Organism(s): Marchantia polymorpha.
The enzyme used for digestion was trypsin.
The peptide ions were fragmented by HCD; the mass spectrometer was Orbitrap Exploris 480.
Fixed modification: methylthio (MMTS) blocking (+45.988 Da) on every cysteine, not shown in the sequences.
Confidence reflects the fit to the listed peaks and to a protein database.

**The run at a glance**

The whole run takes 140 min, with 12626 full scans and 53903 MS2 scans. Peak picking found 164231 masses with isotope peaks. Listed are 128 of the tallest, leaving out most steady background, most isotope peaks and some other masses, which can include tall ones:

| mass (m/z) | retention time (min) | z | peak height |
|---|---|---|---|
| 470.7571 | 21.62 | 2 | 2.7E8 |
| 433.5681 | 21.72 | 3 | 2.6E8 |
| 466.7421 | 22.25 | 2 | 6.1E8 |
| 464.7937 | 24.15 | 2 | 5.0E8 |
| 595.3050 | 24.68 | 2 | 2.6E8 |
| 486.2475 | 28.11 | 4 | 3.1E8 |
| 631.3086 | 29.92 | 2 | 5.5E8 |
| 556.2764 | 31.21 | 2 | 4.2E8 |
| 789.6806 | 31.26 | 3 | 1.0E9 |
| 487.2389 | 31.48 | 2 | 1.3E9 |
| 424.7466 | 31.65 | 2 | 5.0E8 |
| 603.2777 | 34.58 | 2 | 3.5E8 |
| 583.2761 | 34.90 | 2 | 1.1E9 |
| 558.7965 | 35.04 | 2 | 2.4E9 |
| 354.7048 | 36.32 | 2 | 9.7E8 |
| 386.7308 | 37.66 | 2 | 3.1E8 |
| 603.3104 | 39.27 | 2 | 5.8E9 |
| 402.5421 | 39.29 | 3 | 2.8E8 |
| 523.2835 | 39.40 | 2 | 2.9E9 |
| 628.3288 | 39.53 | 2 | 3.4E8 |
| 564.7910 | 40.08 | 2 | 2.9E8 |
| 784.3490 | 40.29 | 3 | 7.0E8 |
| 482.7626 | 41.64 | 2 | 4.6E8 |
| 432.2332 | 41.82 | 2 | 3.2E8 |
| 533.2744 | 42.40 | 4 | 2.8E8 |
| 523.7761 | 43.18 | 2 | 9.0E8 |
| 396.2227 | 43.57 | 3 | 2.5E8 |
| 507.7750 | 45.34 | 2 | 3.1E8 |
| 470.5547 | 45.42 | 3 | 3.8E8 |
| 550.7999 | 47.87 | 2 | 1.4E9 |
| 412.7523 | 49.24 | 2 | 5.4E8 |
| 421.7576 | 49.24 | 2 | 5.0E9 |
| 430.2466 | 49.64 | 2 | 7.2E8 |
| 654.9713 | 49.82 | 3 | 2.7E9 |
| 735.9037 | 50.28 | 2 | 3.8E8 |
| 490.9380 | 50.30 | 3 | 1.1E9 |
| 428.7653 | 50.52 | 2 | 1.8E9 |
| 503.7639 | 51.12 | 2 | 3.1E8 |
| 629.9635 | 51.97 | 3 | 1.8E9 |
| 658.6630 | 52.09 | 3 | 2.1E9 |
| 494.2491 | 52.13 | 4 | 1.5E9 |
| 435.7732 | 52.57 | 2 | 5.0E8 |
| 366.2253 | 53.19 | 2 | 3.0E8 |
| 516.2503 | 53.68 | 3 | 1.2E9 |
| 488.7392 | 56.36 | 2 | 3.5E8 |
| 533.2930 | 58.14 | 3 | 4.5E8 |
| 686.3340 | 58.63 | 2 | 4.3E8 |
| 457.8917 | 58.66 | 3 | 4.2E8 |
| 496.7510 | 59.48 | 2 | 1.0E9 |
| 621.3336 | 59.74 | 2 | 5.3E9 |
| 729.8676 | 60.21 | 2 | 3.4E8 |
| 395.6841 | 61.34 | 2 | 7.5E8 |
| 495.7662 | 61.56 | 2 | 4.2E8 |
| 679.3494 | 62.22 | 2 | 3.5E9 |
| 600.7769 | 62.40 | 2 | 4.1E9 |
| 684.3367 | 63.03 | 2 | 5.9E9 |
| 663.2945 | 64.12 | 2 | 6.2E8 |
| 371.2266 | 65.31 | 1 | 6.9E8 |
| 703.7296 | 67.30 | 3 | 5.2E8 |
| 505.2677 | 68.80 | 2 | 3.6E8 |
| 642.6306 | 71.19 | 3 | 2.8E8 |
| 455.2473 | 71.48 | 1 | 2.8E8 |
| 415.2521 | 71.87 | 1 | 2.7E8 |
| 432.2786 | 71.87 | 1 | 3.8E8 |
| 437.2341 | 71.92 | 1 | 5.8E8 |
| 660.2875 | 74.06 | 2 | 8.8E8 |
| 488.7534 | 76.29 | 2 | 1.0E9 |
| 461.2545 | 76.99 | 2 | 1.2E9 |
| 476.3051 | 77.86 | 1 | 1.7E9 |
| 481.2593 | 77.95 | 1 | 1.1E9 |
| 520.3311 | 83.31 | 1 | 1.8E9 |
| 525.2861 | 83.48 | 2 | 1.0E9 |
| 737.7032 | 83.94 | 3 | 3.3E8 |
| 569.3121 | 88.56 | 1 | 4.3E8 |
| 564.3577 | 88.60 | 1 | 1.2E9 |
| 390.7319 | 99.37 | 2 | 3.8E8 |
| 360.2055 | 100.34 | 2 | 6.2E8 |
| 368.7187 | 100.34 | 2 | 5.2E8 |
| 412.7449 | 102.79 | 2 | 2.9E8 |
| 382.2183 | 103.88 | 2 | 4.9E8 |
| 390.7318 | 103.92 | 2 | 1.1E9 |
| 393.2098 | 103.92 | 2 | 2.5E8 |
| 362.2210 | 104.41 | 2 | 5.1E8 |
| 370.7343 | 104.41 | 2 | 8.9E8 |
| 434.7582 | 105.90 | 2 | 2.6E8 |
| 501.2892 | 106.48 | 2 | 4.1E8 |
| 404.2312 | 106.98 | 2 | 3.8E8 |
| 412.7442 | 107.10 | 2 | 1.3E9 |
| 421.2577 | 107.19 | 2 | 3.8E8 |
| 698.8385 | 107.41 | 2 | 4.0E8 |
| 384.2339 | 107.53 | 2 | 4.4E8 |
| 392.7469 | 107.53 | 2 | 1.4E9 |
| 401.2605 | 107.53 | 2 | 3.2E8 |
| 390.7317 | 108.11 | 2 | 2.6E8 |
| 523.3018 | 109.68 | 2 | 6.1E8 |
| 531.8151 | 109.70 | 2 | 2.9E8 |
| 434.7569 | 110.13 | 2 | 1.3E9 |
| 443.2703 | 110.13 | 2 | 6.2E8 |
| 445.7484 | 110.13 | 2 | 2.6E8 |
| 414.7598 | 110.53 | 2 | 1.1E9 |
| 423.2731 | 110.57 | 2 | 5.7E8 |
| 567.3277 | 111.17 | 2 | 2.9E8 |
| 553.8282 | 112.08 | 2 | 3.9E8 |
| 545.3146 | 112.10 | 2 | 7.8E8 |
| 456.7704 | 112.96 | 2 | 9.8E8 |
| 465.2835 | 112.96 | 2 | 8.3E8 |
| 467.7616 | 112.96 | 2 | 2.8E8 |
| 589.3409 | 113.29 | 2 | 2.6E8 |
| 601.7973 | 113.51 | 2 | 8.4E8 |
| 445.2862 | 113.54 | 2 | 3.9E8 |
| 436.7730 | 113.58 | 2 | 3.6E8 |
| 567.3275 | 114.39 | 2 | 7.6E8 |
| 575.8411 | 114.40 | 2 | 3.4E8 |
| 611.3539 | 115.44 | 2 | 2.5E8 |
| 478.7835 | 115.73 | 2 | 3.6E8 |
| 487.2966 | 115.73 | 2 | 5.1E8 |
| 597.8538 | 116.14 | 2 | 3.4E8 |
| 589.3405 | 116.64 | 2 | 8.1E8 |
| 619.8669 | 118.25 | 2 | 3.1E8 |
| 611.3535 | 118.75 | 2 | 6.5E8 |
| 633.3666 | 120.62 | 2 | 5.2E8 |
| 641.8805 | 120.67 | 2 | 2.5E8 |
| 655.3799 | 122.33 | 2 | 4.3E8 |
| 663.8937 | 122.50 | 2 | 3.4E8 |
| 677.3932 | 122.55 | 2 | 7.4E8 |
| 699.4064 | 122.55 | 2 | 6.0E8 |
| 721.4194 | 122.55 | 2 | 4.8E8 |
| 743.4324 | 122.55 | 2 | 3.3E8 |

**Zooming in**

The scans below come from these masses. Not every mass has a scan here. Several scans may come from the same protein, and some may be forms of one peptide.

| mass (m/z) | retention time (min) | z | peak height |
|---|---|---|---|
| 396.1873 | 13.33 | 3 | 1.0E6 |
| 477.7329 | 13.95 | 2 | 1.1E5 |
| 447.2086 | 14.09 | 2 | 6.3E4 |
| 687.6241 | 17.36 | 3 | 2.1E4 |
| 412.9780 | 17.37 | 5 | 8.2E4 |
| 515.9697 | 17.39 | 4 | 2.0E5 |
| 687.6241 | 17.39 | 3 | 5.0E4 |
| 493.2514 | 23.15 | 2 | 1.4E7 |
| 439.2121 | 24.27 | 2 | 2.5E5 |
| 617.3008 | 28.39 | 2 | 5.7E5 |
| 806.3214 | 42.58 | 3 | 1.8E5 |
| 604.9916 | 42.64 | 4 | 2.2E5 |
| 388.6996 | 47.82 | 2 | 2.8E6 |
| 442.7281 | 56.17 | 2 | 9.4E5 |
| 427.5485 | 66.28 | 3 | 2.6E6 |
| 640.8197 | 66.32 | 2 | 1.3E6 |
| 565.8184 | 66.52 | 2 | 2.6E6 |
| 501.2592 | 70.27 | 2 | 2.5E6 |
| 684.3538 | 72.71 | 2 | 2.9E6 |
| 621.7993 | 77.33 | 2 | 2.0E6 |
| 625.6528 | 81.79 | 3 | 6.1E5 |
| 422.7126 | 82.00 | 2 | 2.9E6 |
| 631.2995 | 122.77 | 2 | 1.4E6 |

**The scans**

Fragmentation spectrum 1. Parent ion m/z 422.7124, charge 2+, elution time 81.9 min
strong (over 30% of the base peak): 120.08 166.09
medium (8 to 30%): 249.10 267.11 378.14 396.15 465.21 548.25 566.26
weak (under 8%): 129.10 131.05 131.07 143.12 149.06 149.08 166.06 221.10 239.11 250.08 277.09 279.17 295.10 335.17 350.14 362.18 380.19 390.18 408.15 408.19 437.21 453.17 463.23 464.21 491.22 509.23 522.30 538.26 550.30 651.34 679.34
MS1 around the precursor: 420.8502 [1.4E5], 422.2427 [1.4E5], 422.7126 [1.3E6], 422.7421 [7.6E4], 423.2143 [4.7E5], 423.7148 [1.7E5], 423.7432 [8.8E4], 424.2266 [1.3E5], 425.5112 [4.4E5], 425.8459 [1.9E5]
Sequence: EHELGLF (prob. 0.98)
From: protein-serine/threonine phosphatase (Mp_5g14150, A0AAF6BI76)
What each peak is: y1+ at 166.09, y2+ at 279.17, b2+ at 267.11, b3+ at 396.15, b4+ at 509.23, b5+ at 566.26, b6+ at 679.34, b2-H2O+ at 249.10, b3-H2O+ at 378.14, b4-H2O+ at 491.22, b5-H2O+ at 548.25, a2+ at 239.11, a5+ at 538.26, a6+ at 651.34, int. HEL-H2O at 362.18, int. HEL at 380.19, int. HELG at 437.21, imm F at 120.08

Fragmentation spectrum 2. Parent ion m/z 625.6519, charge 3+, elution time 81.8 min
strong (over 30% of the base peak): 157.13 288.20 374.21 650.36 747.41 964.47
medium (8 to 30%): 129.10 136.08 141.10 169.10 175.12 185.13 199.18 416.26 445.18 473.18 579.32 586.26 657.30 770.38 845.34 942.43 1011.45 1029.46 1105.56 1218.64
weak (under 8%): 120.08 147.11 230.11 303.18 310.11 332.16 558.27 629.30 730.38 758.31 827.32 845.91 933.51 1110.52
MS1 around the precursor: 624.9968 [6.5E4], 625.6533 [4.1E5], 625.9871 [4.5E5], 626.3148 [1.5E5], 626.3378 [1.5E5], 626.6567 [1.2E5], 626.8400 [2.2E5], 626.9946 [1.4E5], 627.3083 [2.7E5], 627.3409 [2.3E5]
Sequence: AIYDGHLGDSVPAYLQR (prob. 0.99)
From: protein-serine/threonine phosphatase (Mp_5g14150, A0AAF6BI76)
What each peak is: y1+ at 175.12, y2+ at 303.18, y3+ at 416.26, y4+ at 579.32, y5+ at 650.36, y6+ at 747.41, y6++ at 374.21, y8+ at 933.51, y10+ at 1105.56, y11+ at 1218.64, y15++ at 845.91, b2+ at 185.13, b6+ at 657.30, b7+ at 770.38, b9+ at 942.43, b10+ at 1029.46, y6-NH3+ at 730.38, b10-H2O+ at 1011.45, b11-H2O+ at 1110.52, a2+ at 157.13, a6+ at 629.30, int. PA-CO at 141.10, int. PA at 169.10, int. DGH at 310.11, int. PAY at 332.16, int. YDGH at 473.18, imm Y at 136.08

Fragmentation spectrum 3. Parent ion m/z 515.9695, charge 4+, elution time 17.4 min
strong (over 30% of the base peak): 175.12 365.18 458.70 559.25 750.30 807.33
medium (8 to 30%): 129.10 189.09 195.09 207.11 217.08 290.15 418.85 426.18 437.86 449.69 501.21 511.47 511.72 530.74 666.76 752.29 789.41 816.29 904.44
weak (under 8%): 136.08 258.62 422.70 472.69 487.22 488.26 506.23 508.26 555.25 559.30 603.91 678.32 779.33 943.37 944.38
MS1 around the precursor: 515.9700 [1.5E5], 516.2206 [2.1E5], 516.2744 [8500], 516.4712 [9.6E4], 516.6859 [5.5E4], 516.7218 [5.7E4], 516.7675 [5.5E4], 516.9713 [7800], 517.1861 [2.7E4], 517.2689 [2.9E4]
Sequence: AYRDEDGHGSEDGRPEDR (prob. 0.99)
From: RRM domain-containing protein (AXG93_4129s1020, A0A176VFI4)
What each peak is: y1+ at 175.12, y2+ at 290.15, y4++ at 258.62, y6++ at 365.18, y7++ at 422.70, y8++ at 487.22, y9++ at 530.74, y10++ at 559.25, y11+++ at 418.85, y12+++ at 437.86, b4+ at 506.23, b6+ at 750.30, b7+ at 807.33, b8+ at 944.38, b8++ at 472.69, b9++ at 501.21, b12++ at 666.76, a2+ at 207.11, a7+ at 779.33, precursor-H2O++++ at 511.47, precursor-NH3++++ at 511.72, int. SE-CO at 189.09, int. GH at 195.09, int. SE at 217.08, imm Y at 136.08

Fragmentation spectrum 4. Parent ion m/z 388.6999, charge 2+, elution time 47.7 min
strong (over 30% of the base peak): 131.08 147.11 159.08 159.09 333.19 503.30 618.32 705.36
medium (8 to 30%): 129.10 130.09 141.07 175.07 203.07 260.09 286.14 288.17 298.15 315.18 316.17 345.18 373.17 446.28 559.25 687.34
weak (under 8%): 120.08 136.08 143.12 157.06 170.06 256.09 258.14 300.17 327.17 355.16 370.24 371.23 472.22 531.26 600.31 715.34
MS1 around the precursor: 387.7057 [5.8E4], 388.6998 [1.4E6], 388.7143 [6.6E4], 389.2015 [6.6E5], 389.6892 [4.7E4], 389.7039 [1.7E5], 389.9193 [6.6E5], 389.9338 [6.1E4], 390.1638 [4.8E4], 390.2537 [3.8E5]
Sequence: ASDGLWK (prob. 0.99)
From: protein-serine/threonine phosphatase (Mp_5g14150, A0AAF6BI76)
What each peak is: y1+ at 147.11, y2+ at 333.19, y3+ at 446.28, y4+ at 503.30, y5+ at 618.32, y6+ at 705.36, b2+ at 159.08, y1-H2O+ at 129.10, y1-NH3+ at 130.09, y2-H2O+ at 315.18, y2-NH3+ at 316.17, y5-H2O+ at 600.31, y6-H2O+ at 687.34, b2-H2O+ at 141.07, b3-H2O+ at 256.09, a2+ at 131.08, int. SD-CO at 175.07, int. SD at 203.07, int. SDG at 260.09, int. DGL at 286.14, int. LW at 300.17, int. SDGL at 373.17, int. DGLW at 472.22, imm W at 159.09

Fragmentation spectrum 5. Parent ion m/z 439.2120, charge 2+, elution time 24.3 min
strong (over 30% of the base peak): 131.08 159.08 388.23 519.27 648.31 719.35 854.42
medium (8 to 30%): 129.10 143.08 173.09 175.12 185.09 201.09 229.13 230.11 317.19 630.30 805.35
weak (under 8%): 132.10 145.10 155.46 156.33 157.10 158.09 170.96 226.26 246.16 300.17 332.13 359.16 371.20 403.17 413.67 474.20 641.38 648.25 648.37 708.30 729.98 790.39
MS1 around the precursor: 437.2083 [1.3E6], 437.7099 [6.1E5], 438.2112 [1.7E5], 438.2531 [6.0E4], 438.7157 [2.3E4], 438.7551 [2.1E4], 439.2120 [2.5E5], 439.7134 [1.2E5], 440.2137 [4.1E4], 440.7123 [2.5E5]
Sequence: SAAEMAAAR (prob. 0.99)
From: RRM domain-containing protein (AXG93_4129s1020, A0A176VFI4)
What each peak is: y1+ at 175.12, y2+ at 246.16, y3+ at 317.19, y4+ at 388.23, y5+ at 519.27, y6+ at 648.31, y7+ at 719.35, y8+ at 790.39, b2+ at 159.08, b3+ at 230.11, b4+ at 359.16, y1-NH3+ at 158.09, y2-NH3+ at 229.13, y3-NH3+ at 300.17, y4-NH3+ at 371.20, y6-H2O+ at 630.30, a2+ at 131.08, int. AA at 143.08, int. AE-CO at 173.09, int. AE at 201.09, int. AEM at 332.13

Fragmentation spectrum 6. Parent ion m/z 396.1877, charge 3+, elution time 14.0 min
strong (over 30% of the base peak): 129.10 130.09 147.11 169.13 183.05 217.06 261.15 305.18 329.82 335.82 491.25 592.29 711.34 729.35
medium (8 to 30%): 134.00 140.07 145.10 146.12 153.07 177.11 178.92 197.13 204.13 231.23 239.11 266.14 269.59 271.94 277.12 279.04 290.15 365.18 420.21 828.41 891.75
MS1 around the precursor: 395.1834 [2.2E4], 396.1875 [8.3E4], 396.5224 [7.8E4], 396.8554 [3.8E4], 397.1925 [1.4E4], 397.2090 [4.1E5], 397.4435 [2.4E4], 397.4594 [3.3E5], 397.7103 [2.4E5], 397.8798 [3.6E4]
Sequence: M(ox)NPVHTADTGK (prob. 0.99)
From: protein-serine/threonine phosphatase (Mp_5g14150, A0AAF6BI76)
What each peak is: y1+ at 147.11, y2+ at 204.13, y3+ at 305.18, y4+ at 420.21, y5+ at 491.25, y6+ at 592.29, y7+ at 729.35, y7++ at 365.18, y8+ at 828.41, y1-H2O+ at 129.10, y1-NH3+ at 130.09, y7-H2O+ at 711.34

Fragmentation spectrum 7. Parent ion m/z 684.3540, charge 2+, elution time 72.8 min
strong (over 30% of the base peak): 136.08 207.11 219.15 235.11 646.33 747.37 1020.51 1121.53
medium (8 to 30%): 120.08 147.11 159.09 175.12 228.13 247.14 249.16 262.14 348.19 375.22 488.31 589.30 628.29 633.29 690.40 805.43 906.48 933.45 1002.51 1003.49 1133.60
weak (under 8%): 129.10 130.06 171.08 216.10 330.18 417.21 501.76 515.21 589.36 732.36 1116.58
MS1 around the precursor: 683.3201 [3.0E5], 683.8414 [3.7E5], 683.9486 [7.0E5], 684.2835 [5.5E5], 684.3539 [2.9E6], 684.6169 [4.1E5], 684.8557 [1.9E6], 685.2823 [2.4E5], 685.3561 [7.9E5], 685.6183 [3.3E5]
Sequence: AYLNTDTTILDK (prob. 0.99)
From: protein-serine/threonine phosphatase (Mp_5g14150, A0AAF6BI76)
What each peak is: y1+ at 147.11, y2+ at 262.14, y3+ at 375.22, y4+ at 488.31, y5+ at 589.36, y6+ at 690.40, y7+ at 805.43, y8+ at 906.48, y10+ at 1133.60, b2+ at 235.11, b3+ at 348.19, y1-H2O+ at 129.10, y9-H2O+ at 1002.51, y9-NH3+ at 1003.49, y9-H2O++ at 501.76, y10-NH3+ at 1116.58, b3-H2O+ at 330.18, a2+ at 207.11, int. NT at 216.10, int. LN at 228.13, imm Y at 136.08
Apparently also in the isolation window: VFTSWTGGGAAASR, 2+, precursor 684.34. Ions: y1+ at 175.12, b2+ at 247.14, y7+ at 589.30, y8+ at 646.33, y9+ at 747.37, y10+ at 933.45, y12+ at 1121.53

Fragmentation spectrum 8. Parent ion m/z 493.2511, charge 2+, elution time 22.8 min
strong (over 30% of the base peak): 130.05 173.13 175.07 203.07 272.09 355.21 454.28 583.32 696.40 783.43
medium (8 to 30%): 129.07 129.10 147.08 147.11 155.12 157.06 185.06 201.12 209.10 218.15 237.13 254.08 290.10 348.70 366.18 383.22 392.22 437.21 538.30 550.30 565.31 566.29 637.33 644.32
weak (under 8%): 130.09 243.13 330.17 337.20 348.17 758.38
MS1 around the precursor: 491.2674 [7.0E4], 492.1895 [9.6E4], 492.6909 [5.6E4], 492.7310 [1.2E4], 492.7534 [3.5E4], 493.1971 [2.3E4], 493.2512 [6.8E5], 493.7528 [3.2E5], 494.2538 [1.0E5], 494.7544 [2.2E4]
Sequence: DSSLEVHAK (prob. 0.99)
From: RRM domain-containing protein (AXG93_4129s1020, A0A176VFI4)
What each peak is: y1+ at 147.11, y2+ at 218.15, y3+ at 355.21, y4+ at 454.28, y5+ at 583.32, y6+ at 696.40, y6++ at 348.70, y7+ at 783.43, y7++ at 392.22, b2+ at 203.07, b3+ at 290.10, y1-H2O+ at 129.10, y1-NH3+ at 130.09, y2-NH3+ at 201.12, y3-H2O+ at 337.20, y5-H2O+ at 565.31, y5-NH3+ at 566.29, y7-H2O++ at 383.22, b2-H2O+ at 185.06, b3-H2O+ at 272.09, a2+ at 175.07, int. HA at 209.10, int. VH at 237.13, int. LE at 243.13, int. SLE at 330.17, int. EVH-H2O at 348.17, int. EVH at 366.18, int. EVHA at 437.21

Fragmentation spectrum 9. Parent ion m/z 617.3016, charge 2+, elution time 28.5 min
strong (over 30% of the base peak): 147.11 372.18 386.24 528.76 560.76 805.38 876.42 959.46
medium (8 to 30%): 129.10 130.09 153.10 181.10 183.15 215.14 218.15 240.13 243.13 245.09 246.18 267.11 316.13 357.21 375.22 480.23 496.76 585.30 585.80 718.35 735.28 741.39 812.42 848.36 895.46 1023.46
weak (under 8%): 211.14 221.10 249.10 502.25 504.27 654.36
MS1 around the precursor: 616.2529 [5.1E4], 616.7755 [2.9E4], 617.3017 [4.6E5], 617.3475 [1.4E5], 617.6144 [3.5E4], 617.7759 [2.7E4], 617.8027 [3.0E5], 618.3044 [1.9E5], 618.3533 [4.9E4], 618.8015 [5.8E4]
Sequence: LPM(ox)ASGM(ox)QPAAK (prob. 0.99)
From: protein-serine/threonine phosphatase (Mp_5g14150, A0AAF6BI76)
What each peak is: y1+ at 147.11, y2+ at 218.15, y4+ at 386.24, y7+ at 718.35, y8+ at 805.38, y9+ at 876.42, y10+ at 1023.46, y11++ at 560.76, b2+ at 211.14, b8+ at 848.36, y1-H2O+ at 129.10, y1-NH3+ at 130.09, y7-CH4SO+ at 654.36, y8-CH4SO+ at 741.39, y9-CH4SO+ at 812.42, y10-CH4SO+ at 959.46, y11-CH4SO++ at 528.76, a2+ at 183.15, precursor-CH4SO++ at 585.30, int. PAA at 240.13, int. PM(ox)A at 316.13, precursor-CH4SO++ 13C at 585.80

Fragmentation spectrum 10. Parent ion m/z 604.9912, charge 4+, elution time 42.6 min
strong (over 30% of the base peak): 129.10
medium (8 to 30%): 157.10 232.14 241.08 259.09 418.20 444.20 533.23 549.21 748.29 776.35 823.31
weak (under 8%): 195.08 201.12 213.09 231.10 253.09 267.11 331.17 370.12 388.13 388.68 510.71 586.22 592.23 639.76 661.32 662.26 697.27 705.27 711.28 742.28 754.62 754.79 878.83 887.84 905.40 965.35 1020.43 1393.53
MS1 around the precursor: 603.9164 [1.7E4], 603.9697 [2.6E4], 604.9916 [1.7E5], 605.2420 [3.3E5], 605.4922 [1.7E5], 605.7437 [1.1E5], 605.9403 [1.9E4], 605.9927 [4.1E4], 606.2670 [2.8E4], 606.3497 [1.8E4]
Sequence: GVEEEVEHDDEEDEDKDGEGR (prob. 0.99)
From: RRM domain-containing protein (AXG93_4129s1020, A0A176VFI4)
What each peak is: y2+ at 232.14, y4+ at 418.20, y5+ at 533.23, y6+ at 661.32, y6++ at 331.17, y7+ at 776.35, y7++ at 388.68, y8+ at 905.40, y9+ at 1020.43, y9++ at 510.71, y11++ at 639.76, y12+ at 1393.53, y12++ at 697.27, y13++ at 754.79, y14++ at 823.31, y14+++ at 549.21, y15++ at 887.84, y15+++ at 592.23, y18+++ at 711.28, b2+ at 157.10, b20+++ at 748.29, y8-H2O++ at 444.20, a2+ at 129.10, int. EE-CO at 231.10, int. EE-H2O at 241.08, int. HD at 253.09, int. EE at 259.09, int. EH at 267.11, int. EEE-H2O at 370.12, int. EEE at 388.13

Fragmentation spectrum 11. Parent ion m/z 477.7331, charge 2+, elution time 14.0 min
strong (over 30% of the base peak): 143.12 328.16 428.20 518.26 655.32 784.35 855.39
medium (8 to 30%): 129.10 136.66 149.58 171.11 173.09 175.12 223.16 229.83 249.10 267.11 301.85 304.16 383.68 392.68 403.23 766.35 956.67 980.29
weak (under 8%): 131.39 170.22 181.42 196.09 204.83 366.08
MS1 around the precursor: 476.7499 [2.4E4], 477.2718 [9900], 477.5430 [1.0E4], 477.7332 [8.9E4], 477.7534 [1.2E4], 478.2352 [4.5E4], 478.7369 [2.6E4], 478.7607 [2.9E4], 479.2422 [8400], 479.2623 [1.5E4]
Sequence: VAEHDVER (prob. 0.99)
From: RRM domain-containing protein (AXG93_4129s1020, A0A176VFI4)
What each peak is: y1+ at 175.12, y2+ at 304.16, y3+ at 403.23, y4+ at 518.26, y5+ at 655.32, y5++ at 328.16, y6+ at 784.35, y6++ at 392.68, y7+ at 855.39, y7++ at 428.20, b2+ at 171.11, y6-H2O+ at 766.35, y6-H2O++ at 383.68, a2+ at 143.12, int. EH-H2O at 249.10, int. EH at 267.11

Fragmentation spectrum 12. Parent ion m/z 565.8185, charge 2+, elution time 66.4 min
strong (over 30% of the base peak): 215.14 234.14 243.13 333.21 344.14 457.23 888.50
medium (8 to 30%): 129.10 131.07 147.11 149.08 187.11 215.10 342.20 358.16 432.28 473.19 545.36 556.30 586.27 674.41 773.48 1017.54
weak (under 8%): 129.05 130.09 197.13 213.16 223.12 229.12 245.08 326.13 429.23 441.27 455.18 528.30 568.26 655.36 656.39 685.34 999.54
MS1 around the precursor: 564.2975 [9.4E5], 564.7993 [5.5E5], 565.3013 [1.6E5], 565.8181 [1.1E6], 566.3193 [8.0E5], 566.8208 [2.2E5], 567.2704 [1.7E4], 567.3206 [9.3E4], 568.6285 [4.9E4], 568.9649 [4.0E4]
Sequence: LEDVEIVVSK (prob. 0.99)
From: RRM domain-containing protein (AXG93_4129s1020, A0A176VFI4)
What each peak is: y1+ at 147.11, y2+ at 234.14, y3+ at 333.21, y4+ at 432.28, y5+ at 545.36, y6+ at 674.41, y7+ at 773.48, y8+ at 888.50, y9+ at 1017.54, b2+ at 243.13, b3+ at 358.16, b4+ at 457.23, b5+ at 586.27, y1-H2O+ at 129.10, y1-NH3+ at 130.09, y6-H2O+ at 656.39, y9-H2O+ at 999.54, b5-H2O+ at 568.26, a2+ at 215.14, a4+ at 429.23, int. VS at 187.11, int. IV at 213.16, int. DV at 215.10, int. VE at 229.12, int. ED at 245.08, int. EDV-H2O at 326.13, int. VEI at 342.20, int. EDV at 344.14, int. VEIV at 441.27, int. EDVE at 473.19

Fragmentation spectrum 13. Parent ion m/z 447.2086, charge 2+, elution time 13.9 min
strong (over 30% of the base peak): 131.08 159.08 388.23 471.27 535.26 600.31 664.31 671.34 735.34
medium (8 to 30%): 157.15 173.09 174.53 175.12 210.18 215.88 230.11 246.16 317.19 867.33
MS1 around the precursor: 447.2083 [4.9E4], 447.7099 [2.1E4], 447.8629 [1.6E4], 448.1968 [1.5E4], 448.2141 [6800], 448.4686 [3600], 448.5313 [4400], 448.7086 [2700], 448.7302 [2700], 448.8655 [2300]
Relative to scan 5, this peptide measures about 15.99 Da heavier. Recurring here: that scan's b2+, b3+, y1+, y2+, y3+ and y4+. Moved by the same mass: scan 5's y5+ to 535.26, y6+ to 664.31, y7+ to 735.34.
Sequence: SAAEM(ox)AAAR (prob. 0.99)
From: RRM domain-containing protein (AXG93_4129s1020, A0A176VFI4)
What each peak is: y1+ at 175.12, y2+ at 246.16, y3+ at 317.19, y4+ at 388.23, y5+ at 535.26, y6+ at 664.31, y7+ at 735.34, b2+ at 159.08, b3+ at 230.11, y5-CH4SO+ at 471.27, y6-CH4SO+ at 600.31, y7-CH4SO+ at 671.34, a2+ at 131.08

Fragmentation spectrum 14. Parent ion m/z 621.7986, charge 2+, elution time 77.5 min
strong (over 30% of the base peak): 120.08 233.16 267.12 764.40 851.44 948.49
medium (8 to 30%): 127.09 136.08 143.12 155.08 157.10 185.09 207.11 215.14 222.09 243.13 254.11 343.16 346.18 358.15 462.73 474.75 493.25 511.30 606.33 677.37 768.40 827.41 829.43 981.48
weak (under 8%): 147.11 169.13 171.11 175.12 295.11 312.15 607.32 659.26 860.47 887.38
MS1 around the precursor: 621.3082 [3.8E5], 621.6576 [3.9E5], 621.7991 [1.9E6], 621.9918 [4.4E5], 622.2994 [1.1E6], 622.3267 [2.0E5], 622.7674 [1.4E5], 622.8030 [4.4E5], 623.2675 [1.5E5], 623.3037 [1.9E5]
Sequence: unassigned

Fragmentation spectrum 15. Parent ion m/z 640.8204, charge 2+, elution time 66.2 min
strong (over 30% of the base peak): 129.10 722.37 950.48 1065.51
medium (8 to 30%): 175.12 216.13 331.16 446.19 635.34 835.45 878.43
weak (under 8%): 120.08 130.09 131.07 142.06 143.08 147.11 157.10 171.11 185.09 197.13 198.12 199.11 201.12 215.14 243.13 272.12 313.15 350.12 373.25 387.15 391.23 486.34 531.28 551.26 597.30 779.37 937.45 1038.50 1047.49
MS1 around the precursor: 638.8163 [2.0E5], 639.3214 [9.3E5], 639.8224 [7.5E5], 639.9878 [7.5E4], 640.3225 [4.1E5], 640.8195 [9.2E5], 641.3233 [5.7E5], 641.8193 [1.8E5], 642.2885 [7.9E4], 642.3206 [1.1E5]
Sequence: SKDDISCIVVR (prob. 0.99)
From: protein-serine/threonine phosphatase (Mp_5g14150, A0AAF6BI76)
What each peak is: y1+ at 175.12, y3+ at 373.25, y4+ at 486.34, y5+ at 635.34, y6+ at 722.37, y7+ at 835.45, y8+ at 950.48, y9+ at 1065.51, y10++ at 597.30, b2+ at 216.13, b3+ at 331.16, b4+ at 446.19, y9-H2O+ at 1047.49, b2-H2O+ at 198.12, b2-NH3+ at 199.11, b3-H2O+ at 313.15, int. IS at 201.12, int. ISC at 350.12

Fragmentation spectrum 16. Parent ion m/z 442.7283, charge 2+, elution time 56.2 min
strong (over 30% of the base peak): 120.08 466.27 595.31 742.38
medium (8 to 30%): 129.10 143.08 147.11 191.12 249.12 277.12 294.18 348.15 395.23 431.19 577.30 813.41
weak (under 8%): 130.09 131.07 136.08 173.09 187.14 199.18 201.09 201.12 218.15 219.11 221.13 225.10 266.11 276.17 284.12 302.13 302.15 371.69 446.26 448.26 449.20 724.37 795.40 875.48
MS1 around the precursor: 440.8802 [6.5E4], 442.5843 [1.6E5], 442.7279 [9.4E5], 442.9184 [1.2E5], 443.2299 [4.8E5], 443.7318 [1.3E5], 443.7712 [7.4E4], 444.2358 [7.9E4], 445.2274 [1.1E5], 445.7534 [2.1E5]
Sequence: AAFEATFK (prob. 0.99)
From: RRM domain-containing protein (AXG93_4129s1020, A0A176VFI4)
What each peak is: y1+ at 147.11, y2+ at 294.18, y3+ at 395.23, y4+ at 466.27, y5+ at 595.31, y6+ at 742.38, y6++ at 371.69, y7+ at 813.41, b2+ at 143.08, y1-H2O+ at 129.10, y1-NH3+ at 130.09, y2-H2O+ at 276.17, y4-H2O+ at 448.26, y5-H2O+ at 577.30, y6-H2O+ at 724.37, y7-H2O+ at 795.40, int. AT at 173.09, int. AF-CO at 191.12, int. EA at 201.09, int. AF at 219.11, int. TF-CO at 221.13, int. TF at 249.12, int. FE at 277.12, int. EAT-H2O at 284.12, int. EAT at 302.13, int. AFE at 348.15, int. FEAT at 449.20, imm F at 120.08

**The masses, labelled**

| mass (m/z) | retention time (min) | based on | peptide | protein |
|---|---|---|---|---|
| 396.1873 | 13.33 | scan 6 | M(ox)NPVHTADTGK | protein-serine/threonine phosphatase (A0AAF6BI76) |
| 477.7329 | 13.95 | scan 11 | VAEHDVER | RRM domain-containing protein (A0A176VFI4) |
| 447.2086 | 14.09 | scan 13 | SAAEM(ox)AAAR | RRM domain-containing protein (A0A176VFI4) |
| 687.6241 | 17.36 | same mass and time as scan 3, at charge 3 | AYRDEDGHGSEDGRPEDR | RRM domain-containing protein (A0A176VFI4) |
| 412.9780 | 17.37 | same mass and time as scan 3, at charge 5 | AYRDEDGHGSEDGRPEDR | RRM domain-containing protein (A0A176VFI4) |
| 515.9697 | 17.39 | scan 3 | AYRDEDGHGSEDGRPEDR | RRM domain-containing protein (A0A176VFI4) |
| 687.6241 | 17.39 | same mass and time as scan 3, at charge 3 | AYRDEDGHGSEDGRPEDR | RRM domain-containing protein (A0A176VFI4) |
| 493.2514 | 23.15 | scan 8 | DSSLEVHAK | RRM domain-containing protein (A0A176VFI4) |
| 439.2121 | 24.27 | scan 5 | SAAEMAAAR | RRM domain-containing protein (A0A176VFI4) |
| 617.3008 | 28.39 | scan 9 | LPM(ox)ASGM(ox)QPAAK | protein-serine/threonine phosphatase (A0AAF6BI76) |
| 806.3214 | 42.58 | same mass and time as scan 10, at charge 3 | GVEEEVEHDDEEDEDKDGEGR | RRM domain-containing protein (A0A176VFI4) |
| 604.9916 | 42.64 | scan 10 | GVEEEVEHDDEEDEDKDGEGR | RRM domain-containing protein (A0A176VFI4) |
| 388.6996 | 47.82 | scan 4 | ASDGLWK | protein-serine/threonine phosphatase (A0AAF6BI76) |
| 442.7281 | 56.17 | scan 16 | AAFEATFK | RRM domain-containing protein (A0A176VFI4) |
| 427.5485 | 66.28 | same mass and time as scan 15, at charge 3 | SKDDISCIVVR | protein-serine/threonine phosphatase (A0AAF6BI76) |
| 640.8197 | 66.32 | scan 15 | SKDDISCIVVR | protein-serine/threonine phosphatase (A0AAF6BI76) |
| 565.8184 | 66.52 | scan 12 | LEDVEIVVSK | RRM domain-containing protein (A0A176VFI4) |
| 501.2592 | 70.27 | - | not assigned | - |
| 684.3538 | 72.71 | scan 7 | AYLNTDTTILDK | protein-serine/threonine phosphatase (A0AAF6BI76) |
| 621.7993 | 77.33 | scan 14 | not assigned | - |
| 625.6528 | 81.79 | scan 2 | AIYDGHLGDSVPAYLQR | protein-serine/threonine phosphatase (A0AAF6BI76) |
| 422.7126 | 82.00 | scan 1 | EHELGLF | protein-serine/threonine phosphatase (A0AAF6BI76) |
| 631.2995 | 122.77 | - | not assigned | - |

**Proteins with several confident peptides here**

- Scans 1, 2, 4, 6, 7, 9 and 15: 7 peptides of protein-serine/threonine phosphatase (Mp_5g14150, A0AAF6BI76). These scans cover residues 25-47, 85-108, 131-142, 255-261 and 294-304 of its 306 residues.
- Scans 3, 5, 8, 10, 11, 12, 13 and 16: 7 peptides of RRM domain-containing protein (AXG93_4129s1020, A0A176VFI4). These scans cover residues 34-41, 428-436, 747-756, 861-869, 881-888, 922-939 and 1043-1063 of its 1150 residues.